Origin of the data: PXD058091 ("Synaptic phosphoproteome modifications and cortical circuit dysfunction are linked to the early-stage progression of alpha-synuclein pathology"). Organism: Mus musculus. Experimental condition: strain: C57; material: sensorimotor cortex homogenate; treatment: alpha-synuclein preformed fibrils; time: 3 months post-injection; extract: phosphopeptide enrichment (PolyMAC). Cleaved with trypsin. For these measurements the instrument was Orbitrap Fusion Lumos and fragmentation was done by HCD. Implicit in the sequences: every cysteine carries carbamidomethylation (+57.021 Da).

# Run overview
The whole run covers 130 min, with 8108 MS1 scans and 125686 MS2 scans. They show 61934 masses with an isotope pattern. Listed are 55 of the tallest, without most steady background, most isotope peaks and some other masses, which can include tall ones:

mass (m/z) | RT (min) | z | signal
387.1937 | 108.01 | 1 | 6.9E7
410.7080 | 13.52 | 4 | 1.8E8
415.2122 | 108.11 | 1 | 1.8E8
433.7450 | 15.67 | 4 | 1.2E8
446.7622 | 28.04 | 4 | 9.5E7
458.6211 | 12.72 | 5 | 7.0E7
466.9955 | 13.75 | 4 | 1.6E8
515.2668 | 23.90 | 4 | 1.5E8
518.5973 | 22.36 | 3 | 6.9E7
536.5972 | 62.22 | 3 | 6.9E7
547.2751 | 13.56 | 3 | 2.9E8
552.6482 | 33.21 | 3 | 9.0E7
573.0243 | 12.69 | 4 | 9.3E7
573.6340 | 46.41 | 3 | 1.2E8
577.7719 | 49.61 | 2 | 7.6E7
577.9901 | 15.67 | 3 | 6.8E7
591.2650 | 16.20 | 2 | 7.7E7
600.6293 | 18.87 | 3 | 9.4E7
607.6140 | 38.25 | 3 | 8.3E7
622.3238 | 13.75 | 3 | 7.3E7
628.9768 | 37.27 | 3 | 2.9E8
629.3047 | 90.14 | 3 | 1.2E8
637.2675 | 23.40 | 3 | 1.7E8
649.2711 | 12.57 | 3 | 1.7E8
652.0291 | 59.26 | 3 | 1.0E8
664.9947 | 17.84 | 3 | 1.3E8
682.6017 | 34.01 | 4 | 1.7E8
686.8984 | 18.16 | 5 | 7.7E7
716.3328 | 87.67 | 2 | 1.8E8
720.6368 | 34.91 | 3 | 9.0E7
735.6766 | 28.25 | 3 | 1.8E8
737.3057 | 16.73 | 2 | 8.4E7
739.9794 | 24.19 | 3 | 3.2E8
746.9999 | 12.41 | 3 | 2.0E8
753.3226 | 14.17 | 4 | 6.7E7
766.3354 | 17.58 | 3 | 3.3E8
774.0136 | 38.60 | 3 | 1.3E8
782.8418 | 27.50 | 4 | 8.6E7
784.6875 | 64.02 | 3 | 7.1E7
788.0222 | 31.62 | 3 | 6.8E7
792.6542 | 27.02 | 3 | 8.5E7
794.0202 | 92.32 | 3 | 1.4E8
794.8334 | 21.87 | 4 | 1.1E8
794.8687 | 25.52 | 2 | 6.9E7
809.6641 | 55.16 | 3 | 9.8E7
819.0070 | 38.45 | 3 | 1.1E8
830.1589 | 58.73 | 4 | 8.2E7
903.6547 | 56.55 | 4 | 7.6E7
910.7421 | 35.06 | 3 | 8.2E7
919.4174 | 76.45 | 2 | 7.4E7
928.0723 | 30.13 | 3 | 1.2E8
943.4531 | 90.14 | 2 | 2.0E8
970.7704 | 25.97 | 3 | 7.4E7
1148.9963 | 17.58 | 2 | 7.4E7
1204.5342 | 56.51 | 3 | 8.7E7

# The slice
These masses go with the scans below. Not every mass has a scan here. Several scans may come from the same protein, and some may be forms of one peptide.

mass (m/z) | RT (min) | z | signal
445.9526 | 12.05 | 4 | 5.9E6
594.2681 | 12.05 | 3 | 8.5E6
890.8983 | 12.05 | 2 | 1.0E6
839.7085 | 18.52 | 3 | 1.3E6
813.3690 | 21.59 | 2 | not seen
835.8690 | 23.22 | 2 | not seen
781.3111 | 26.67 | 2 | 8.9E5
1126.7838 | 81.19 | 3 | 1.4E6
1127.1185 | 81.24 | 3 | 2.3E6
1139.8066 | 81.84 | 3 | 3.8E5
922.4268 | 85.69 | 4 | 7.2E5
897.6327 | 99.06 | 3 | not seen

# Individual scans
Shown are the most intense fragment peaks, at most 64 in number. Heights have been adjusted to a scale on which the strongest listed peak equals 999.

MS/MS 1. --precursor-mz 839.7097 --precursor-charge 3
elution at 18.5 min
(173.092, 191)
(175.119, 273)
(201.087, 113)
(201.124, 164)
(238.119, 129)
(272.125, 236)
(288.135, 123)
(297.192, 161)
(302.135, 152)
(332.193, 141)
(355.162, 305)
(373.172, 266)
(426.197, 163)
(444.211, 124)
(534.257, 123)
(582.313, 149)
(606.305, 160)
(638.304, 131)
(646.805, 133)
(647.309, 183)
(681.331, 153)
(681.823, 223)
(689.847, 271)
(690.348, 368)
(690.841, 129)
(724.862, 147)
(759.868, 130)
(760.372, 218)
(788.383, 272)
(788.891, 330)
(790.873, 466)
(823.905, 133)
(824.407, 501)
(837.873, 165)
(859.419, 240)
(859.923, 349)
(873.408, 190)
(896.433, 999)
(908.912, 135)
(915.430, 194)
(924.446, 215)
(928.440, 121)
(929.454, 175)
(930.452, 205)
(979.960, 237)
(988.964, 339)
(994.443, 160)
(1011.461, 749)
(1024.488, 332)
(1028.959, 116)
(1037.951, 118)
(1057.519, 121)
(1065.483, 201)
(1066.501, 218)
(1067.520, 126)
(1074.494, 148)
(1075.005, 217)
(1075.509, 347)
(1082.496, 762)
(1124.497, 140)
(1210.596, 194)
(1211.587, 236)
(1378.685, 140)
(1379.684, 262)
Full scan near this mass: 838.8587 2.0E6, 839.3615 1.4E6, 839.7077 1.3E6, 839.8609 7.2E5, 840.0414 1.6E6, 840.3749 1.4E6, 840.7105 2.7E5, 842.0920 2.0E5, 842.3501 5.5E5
What each peak is: y1 +R = 175.119, y5 = 582.313, y8 +GQE = 896.433, y9 +N[Deamidated] = 1011.461, y10 +A = 1082.496, y11 +K = 1210.596, y13 +PA = 1378.685, y13^2 = 689.847, b3 +GDV = 272.125, b4 +T = 373.172, b5 +A = 444.211, y9-17 = 994.443, y10-17 = 1065.483, y13-17^2 = 681.331, y15-98^2 = 759.868, y16-98^2 = 788.383, y17-98^2 = 823.905, y18-98^2 = 859.419, b4-18 = 355.162, b5-18 = 426.197, int(TA) = 173.092, int(AE) = 201.087, int(VT) = 201.124, int(PAK) = 297.192, int(TAE) = 302.135, y13^2 13C = 690.348, y15-98^2 13C = 760.372, y16-98^2 13C = 788.891, y18-98^2 13C = 859.923
Call: GDVTAEEAAGAS[Phospho]PAKAN[Deamidated]GQENGHVR
Reliability: 0.70
Other candidates: none of these (confidence 0.30)
Source protein: MARCKS-related protein (Marcksl1, P28667), if the peptide is right

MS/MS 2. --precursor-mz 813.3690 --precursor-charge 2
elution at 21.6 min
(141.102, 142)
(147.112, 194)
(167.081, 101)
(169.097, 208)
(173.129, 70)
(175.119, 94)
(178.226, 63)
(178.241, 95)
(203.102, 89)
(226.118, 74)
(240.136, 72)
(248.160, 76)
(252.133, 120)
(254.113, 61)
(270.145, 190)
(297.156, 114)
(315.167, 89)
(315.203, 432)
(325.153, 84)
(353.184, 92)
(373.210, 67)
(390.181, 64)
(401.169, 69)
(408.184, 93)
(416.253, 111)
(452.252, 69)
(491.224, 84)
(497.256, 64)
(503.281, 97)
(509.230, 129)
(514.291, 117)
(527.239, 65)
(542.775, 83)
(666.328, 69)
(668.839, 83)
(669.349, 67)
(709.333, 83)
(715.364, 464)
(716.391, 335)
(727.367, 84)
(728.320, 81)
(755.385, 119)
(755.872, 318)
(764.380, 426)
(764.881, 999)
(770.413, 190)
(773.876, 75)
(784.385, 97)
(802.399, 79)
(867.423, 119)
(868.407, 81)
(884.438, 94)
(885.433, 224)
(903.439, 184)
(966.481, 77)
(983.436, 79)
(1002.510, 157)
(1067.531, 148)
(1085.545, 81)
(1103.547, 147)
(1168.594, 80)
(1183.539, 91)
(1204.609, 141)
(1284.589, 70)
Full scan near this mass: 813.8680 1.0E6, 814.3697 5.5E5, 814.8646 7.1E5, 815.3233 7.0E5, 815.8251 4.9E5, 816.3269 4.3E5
What each peak is: y1 +K = 147.112, y4 +QVE = 503.281, y6 +PD = 715.364, y7 +S = 802.399, y9 +SL = 1002.510, y10 +T = 1103.547, y11 +T[Phospho] = 1284.589, y7-18 = 784.385, y10-18 = 1085.545
Call: WPGT[Phospho]TSLSPDQVEK picked at isotope +1
Reliability: 0.65
Other candidates: WPGTT[Phospho]SLSPDQVEK picked at isotope +1 (confidence 0.20)
Source protein: Leucine rich repeat containing 37 (Lrrc37, A2A9H6)

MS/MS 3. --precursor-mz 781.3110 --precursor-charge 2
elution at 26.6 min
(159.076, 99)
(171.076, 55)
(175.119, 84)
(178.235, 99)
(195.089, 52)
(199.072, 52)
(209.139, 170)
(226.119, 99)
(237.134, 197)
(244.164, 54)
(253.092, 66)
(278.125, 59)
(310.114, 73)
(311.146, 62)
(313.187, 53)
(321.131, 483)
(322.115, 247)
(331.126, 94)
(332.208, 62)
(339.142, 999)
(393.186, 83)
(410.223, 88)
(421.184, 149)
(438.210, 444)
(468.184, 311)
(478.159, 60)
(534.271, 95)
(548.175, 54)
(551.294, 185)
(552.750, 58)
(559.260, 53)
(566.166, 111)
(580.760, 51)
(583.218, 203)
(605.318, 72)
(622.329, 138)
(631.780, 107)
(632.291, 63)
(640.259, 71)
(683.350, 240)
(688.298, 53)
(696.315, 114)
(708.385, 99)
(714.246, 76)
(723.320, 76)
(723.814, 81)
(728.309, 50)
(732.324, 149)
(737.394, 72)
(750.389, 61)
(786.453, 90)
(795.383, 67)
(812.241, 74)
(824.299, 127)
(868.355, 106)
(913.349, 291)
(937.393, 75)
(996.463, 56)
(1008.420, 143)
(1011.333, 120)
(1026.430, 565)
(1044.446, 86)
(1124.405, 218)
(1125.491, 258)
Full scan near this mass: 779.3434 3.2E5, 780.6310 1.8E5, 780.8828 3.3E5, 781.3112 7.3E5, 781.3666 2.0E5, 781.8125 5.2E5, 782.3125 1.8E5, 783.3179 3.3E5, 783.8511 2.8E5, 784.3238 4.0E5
What each peak is: y5 = 566.166, y7 +MD = 812.241, y9 +AQ = 1011.333, y10 +L = 1124.405, b3 +SNH = 339.142, b4 +V = 438.210, b5 +L = 551.294, b6 +A = 622.329, b7 +Q = 750.389, b9 +MD = 996.463, y2-98 = 159.076, y4-98 = 331.126, y5-98 = 468.184, y6-98 = 583.218, y7-98 = 714.246, y9-98 = 913.349, y10-98 = 1026.430, y11-98 = 1125.491, y12-98^2 = 631.780, b3-18 = 321.131, b3-17 = 322.115, b4-17 = 421.184, b5-17 = 534.271, a3 = 311.146, p-98^2 = 732.324, int(HG) = 195.089, int(HV-28) = 209.139, int(HV) = 237.134, int(DH) = 253.092, int(DHG) = 310.114, int(LAQ) = 313.187
Call: SNHVLAQMDHGDS[Phospho]A
Reliability: 0.99
Source protein: RAS guanyl-releasing protein 1 (Rasgrp1, Q9Z1S3)

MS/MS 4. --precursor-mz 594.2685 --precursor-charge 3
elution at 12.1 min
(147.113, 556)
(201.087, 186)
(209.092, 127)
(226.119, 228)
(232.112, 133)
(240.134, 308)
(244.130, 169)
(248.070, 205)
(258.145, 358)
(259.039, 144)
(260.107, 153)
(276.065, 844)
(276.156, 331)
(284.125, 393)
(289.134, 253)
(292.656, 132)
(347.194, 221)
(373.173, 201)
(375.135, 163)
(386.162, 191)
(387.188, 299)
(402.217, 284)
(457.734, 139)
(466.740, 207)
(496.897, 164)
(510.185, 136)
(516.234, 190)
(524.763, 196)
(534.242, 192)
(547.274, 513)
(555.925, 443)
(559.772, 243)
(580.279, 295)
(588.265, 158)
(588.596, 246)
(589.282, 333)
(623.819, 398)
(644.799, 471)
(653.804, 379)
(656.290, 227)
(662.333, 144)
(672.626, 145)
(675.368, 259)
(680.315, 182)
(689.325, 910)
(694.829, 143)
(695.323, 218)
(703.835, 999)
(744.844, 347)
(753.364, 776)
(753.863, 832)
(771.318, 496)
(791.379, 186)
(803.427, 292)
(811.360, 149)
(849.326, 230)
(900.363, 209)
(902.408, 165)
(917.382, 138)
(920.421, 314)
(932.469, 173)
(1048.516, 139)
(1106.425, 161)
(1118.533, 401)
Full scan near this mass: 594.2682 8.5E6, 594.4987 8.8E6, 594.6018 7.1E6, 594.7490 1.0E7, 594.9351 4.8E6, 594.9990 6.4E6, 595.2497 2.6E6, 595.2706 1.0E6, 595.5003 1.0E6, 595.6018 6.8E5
What each peak is: y1 +K = 147.113, y2 +E = 276.156, y3 +A = 347.194, y5 +AE = 547.274, y6 +K = 675.368, y8 +GA = 803.427, y8^2 = 402.217, y9 +E = 932.469, y9^2 = 466.740, y11 +GE = 1118.533, y11^2 = 559.772, y12^2 +K = 623.819, y13^2 +C = 703.835, y14^2 +V = 753.364, y15^3 +C = 555.925, b2 +DC = 276.065, b3 +V = 375.135, b7 = 849.326, b10 +EGA = 1106.425, y2-18 = 258.145, y9-18^2 = 457.734, y13-18^2 = 694.829, y13-17^2 = 695.323, a2 = 248.070, p-18^3 = 588.265, p-17^3 = 588.596, int(AE) = 201.087, int(CV-28) = 232.112, int(CV) = 260.107, int(CK) = 289.134, y14^2 13C = 753.863
Call: DCVCKGEEGAKAEAEK
Reliability: 0.99
Source protein: Metallothionein-3 (Mt3, P28184)

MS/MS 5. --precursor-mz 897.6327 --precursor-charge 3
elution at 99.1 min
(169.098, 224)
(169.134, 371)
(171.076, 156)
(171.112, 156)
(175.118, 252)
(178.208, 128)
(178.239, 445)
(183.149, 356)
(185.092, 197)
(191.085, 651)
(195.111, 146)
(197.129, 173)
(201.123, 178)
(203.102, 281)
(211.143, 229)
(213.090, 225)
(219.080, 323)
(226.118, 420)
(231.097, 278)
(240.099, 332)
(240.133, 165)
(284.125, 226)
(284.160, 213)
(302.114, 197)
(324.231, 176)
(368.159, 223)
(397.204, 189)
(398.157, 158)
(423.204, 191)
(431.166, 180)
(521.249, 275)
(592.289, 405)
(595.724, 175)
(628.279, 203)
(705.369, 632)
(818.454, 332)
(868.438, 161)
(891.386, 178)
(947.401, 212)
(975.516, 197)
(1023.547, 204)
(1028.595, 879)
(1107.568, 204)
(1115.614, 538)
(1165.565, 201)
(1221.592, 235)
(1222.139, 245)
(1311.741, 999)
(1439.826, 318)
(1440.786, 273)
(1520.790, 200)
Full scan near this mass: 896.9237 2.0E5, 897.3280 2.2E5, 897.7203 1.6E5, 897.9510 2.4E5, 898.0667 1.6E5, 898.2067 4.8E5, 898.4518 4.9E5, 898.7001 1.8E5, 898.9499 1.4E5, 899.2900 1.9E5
What each peak is: none made
Call: unassigned

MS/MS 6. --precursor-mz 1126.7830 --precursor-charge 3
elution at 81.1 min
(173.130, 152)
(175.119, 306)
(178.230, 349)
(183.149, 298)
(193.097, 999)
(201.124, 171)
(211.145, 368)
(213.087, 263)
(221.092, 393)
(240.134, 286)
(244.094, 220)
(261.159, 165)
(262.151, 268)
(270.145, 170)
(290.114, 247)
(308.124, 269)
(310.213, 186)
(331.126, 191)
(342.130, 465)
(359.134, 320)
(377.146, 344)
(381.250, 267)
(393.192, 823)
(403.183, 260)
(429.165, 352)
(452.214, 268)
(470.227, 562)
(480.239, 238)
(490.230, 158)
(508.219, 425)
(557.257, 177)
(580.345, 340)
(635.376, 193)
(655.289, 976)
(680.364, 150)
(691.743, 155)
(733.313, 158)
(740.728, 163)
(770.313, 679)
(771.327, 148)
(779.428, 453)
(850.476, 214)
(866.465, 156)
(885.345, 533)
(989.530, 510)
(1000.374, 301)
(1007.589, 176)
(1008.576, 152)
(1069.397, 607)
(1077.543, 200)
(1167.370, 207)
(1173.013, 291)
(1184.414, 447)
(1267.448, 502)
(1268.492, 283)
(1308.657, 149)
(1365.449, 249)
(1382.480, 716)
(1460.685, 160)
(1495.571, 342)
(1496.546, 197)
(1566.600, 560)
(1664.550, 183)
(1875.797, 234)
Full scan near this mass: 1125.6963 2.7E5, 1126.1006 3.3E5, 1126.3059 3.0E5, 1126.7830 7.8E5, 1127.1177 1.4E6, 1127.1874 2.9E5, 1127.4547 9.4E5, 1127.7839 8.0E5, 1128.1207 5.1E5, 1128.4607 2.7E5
What each peak is: y1 +R = 175.119, y2 +S = 262.151, y3 +M = 393.192, y4 +D = 508.219, y5 +F = 655.289, y6 +D = 770.313, y7 +D = 885.345, y8 +D = 1000.374, y9 +S[Phospho] = 1167.370, b2 +GY = 221.092, b3 +S = 308.124, y9-98 = 1069.397, y10-98 = 1184.414, y12-98^2 = 740.728, b3-18 = 290.114, b4-18 = 377.146, b5-18 = 490.230, b7-18 = 733.313, a2 = 193.097, int(SL-28) = 173.130, int(PL-28) = 183.149, int(SL) = 201.124, int(PL) = 211.145, int(PD) = 213.087, int(DQ) = 244.094, int(PLV) = 310.213, int(DQS) = 331.126, int(PDE) = 342.130, int(PLVA) = 381.250, int(SSLD) = 403.183, int(SPDE) = 429.165, int(PDEK) = 470.227, int(PDEKPL) = 680.364
Call: GYSSLDQSPDEKPLVALDT[Phospho]DS[Phospho]DDDFDMSR
Reliability: 0.70
Other candidates: GYSSLDQS[Phospho]PDEKPLVALDTDS[Phospho]DDDFDMSR (confidence 0.25)
Source protein: Protein FAM219A (Fam219a, Q9D772)

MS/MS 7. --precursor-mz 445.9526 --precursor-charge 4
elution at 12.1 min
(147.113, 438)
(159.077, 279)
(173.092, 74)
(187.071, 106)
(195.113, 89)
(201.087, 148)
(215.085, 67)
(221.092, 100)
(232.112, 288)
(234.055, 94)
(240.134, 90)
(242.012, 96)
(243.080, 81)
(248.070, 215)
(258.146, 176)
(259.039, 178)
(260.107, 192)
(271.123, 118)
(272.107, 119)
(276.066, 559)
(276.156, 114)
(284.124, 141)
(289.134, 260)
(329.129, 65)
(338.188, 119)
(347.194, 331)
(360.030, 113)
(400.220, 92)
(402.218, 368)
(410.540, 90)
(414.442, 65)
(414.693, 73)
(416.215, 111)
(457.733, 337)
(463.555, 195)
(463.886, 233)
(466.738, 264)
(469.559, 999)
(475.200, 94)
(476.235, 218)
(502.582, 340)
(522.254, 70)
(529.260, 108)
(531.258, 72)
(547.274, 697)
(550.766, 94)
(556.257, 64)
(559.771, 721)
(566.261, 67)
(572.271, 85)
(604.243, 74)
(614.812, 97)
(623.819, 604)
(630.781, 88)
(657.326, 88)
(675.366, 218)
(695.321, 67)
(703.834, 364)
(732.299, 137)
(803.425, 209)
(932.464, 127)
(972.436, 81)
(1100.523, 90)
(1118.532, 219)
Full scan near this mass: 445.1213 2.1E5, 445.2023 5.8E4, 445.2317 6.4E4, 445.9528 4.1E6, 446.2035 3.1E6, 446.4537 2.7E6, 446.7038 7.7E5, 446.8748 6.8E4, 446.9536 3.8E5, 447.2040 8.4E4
The same neutral mass as scan 4, at another charge and at about the same time. The peaks in common include that scan's y8, y8^2, y9, y9^2, y11, y11^2, y12^2 and y13^2.
What each peak is: y1 +K = 147.113, y2 +E = 276.156, y3 +A = 347.194, y4 +E = 476.235, y5 +A = 547.274, y6 +K = 675.366, y6^2 = 338.188, y8 +GA = 803.425, y8^2 = 402.218, y9 +E = 932.464, y9^2 = 466.738, y10^2 +E = 531.258, y11 +G = 1118.532, y11^2 = 559.771, y12^2 +K = 623.819, y12^3 = 416.215, y13^2 +C = 703.834, y13^3 = 469.559, y14^3 +V = 502.582, b2 +DC = 276.066, y2-18 = 258.146, y5-18 = 529.260, y9-18^2 = 457.733, y10-18^2 = 522.254, y11-18 = 1100.523, y11-18^2 = 550.766, y12-18^2 = 614.812, y13-17^2 = 695.321, a2 = 248.070, int(GE-28) = 159.077, int(AE-28) = 173.092, int(GE) = 187.071, int(AE) = 201.087, int(CV-28) = 232.112, int(CV) = 260.107, int(CK) = 289.134, int(AKAE) = 400.220, int(CKGE) = 475.200
Call: DCVCKGEEGAKAEAEK
Reliability: 0.99
Source protein: Metallothionein-3 (Mt3, P28184)

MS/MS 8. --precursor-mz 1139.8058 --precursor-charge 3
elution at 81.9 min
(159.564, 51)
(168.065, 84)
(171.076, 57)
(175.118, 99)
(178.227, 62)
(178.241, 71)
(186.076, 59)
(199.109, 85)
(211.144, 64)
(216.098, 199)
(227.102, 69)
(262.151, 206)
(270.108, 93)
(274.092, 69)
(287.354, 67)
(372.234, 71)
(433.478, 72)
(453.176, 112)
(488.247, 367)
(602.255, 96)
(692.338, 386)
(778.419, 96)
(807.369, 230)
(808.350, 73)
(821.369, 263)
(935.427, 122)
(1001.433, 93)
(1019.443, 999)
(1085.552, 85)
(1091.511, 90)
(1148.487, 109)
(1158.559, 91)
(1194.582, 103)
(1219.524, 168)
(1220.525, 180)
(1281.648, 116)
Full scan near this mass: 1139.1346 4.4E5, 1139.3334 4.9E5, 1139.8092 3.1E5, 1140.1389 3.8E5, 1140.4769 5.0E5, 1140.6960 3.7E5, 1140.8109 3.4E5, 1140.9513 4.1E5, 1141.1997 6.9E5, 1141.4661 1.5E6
What each peak is: y1 +R = 175.118, y2 +S = 262.151, y4 +PE = 488.247, y6 +GF = 692.338, y7 +D = 807.369, y9 +PD = 1019.443, y10 +E = 1148.487, y11 +A = 1219.524, b2 +SQ = 216.098, b7 = 778.419, b11 = 1194.582, y9-18 = 1001.433, int(EP-28) = 199.109, int(EP) = 227.102, int(PGD) = 270.108, y11 13C = 1220.525
Call: SQLQALHIGMDSSS[Phospho]IGS[Phospho]GPGDAEPDDGFPESR
Reliability: 0.20
Other candidates: SQLQALHIGMDSS[Phospho]SIGS[Phospho]GPGDAEPDDGFPESR (confidence 0.15); SQLQALHIGMDSS[Phospho]S[Phospho]IGSGPGDAEPDDGFPESR (confidence 0.15); SQLQALHIGMDS[Phospho]SSIGS[Phospho]GPGDAEPDDGFPESR (confidence 0.15); none of these (confidence 0.35)
Source protein: Rho-associated protein kinase 2 (Rock2, P70336), if the peptide is right

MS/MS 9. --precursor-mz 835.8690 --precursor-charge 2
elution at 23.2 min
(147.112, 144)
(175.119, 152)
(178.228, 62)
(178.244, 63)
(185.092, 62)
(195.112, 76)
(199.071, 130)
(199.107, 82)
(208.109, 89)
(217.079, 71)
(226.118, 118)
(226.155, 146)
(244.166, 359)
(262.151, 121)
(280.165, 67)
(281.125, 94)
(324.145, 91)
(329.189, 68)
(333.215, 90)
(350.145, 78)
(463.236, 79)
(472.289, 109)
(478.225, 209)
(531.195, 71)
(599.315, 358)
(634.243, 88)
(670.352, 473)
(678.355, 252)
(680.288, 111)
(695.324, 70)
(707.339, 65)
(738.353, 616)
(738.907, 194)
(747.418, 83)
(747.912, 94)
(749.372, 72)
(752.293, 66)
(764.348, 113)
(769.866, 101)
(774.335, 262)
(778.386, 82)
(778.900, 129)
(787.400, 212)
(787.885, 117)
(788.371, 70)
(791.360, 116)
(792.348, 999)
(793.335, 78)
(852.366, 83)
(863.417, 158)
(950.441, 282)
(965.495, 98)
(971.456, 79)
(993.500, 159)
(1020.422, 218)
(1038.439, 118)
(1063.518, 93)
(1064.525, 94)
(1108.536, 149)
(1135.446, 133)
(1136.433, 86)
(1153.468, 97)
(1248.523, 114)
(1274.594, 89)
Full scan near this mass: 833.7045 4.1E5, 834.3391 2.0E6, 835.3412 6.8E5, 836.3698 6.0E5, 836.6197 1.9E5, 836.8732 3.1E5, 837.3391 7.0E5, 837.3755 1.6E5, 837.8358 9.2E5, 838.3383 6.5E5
What each peak is: y1 +K = 147.112, y3 +SV = 333.215, y7 = 749.372, y8 +N = 863.417, y9 +S = 950.441, y10 +L = 1063.518, y10 13C = 1064.525
Call: AASS[Phospho]PNLSNGETESVK
Reliability: 0.80
Other candidates: AAS[Phospho]SPNLSNGETESVK (confidence 0.10)
Source protein: Mitogen-activated protein kinase kinase kinase kinase 4 (Map4k4, P97820)

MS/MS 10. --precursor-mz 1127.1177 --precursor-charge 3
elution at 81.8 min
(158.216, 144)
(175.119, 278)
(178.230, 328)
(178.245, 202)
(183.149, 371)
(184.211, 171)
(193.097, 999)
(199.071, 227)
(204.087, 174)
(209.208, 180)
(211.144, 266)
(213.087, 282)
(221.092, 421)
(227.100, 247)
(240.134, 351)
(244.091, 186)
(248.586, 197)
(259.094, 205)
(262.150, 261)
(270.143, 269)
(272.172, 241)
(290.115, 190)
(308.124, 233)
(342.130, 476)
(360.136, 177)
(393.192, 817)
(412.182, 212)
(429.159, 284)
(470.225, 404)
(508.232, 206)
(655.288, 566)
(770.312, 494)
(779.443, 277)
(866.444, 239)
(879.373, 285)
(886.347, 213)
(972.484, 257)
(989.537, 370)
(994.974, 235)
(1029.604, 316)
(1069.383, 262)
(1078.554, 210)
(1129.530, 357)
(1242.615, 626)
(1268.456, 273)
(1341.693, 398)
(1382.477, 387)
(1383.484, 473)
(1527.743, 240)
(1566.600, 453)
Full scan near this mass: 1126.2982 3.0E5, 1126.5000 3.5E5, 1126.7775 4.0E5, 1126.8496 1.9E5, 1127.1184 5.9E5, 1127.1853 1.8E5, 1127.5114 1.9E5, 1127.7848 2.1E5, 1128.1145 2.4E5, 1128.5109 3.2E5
What each peak is: y1 +R = 175.119, y2 +S = 262.150, y3 +M = 393.192, y5 +FD = 655.288, y6 +D = 770.312, b2 +GY = 221.092, b3 +S = 308.124, y9-98 = 1069.383, b3-18 = 290.115, a2 = 193.097, int(PDE) = 342.130, int(SPDE) = 429.159, int(PDEK) = 470.225
Call: GYSSLDQSPDEKPLVALDT[Phospho]DS[Phospho]DDDFDMSR picked at isotope +1
Reliability: 0.40
Other candidates: GYSSLDQS[Phospho]PDEKPLVALDTDS[Phospho]DDDFDMSR picked at isotope +1 (confidence 0.40); GYSSLDQS[Phospho]PDEKPLVALDT[Phospho]DSDDDFDMSR picked at isotope +1 (confidence 0.05); none of these (confidence 0.15)
Source protein: Protein FAM219A (Fam219a, Q9D772)

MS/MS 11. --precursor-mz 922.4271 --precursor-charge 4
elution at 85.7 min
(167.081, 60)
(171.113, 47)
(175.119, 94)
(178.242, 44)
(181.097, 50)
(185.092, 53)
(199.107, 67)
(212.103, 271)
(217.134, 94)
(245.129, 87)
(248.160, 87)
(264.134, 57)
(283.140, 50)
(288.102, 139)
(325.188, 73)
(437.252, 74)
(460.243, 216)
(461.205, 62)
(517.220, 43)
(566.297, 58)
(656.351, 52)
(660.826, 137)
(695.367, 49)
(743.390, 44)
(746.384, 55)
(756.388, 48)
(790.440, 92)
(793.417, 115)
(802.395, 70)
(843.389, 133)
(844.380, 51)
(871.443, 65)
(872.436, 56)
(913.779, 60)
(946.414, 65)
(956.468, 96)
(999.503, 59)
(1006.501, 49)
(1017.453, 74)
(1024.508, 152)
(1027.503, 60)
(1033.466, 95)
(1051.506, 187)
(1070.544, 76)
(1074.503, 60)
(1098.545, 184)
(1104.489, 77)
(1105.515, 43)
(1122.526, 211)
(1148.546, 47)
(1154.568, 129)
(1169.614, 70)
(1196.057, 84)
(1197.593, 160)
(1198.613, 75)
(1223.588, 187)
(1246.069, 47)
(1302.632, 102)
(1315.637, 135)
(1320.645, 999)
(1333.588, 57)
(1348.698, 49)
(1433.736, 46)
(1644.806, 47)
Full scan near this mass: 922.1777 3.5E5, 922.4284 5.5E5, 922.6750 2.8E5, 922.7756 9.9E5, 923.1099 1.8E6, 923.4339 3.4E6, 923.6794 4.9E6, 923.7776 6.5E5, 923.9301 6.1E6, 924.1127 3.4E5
What each peak is: y1 +R = 175.119, y7 = 871.443, y8 +Q = 999.503, y11 +QST = 1315.637, y13^2 +GL = 743.390, y19^2 = 1006.501, y20^2 +Q = 1070.544, b6 = 843.389, b7 +L = 956.468
Call: RGEWWQLSY[Phospho]CTQSVGGPEGLQSTQAMAFLYR
Reliability: 0.50
Other candidates: RGEWWQLS[Phospho]YCTQSVGGPEGLQSTQAMAFLYR (confidence 0.15); IRAEEEDLAAVPFLASDNEEEEDDKGST[Phospho]GSLIR picked at isotope +1 (confidence 0.10); none of these (confidence 0.25)
Source protein: Nuclear receptor subfamily 0 group B member 1 (Nr0b1, Q61066), if the peptide is right

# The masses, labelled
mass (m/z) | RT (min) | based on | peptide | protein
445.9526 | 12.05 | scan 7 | DCVCKGEEGAKAEAEK | Mt3
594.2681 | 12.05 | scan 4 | DCVCKGEEGAKAEAEK | Mt3
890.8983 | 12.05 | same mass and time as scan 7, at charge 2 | DCVCKGEEGAKAEAEK | Mt3
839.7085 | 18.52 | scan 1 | GDVTAEEAAGAS[Phospho]PAKAN[Deamidated]GQENGHVR (uncertain) | Marcksl1, if the peptide is right
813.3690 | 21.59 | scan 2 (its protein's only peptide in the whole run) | WPGT[Phospho]TSLSPDQVEK picked at isotope +1 (site uncertain) | Lrrc37 (rests on one peptide)
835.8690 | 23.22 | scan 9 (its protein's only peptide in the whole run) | AASS[Phospho]PNLSNGETESVK (site uncertain) | Map4k4 (rests on one peptide)
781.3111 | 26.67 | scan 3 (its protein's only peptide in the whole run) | SNHVLAQMDHGDS[Phospho]A | Rasgrp1 (rests on one peptide)
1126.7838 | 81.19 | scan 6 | GYSSLDQSPDEKPLVALDT[Phospho]DS[Phospho]DDDFDMSR (site uncertain) | Fam219a
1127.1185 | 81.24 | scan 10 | GYSSLDQSPDEKPLVALDT[Phospho]DS[Phospho]DDDFDMSR picked at isotope +1 (site uncertain) | Fam219a
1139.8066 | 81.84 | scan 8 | SQLQALHIGMDSSS[Phospho]IGS[Phospho]GPGDAEPDDGFPESR (only a guess) | Rock2, if the peptide is right
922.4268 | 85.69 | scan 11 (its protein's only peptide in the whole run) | RGEWWQLSY[Phospho]CTQSVGGPEGLQSTQAMAFLYR (only a guess) | Nr0b1, if the peptide is right (rests on one peptide)
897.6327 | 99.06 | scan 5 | unlabelled | -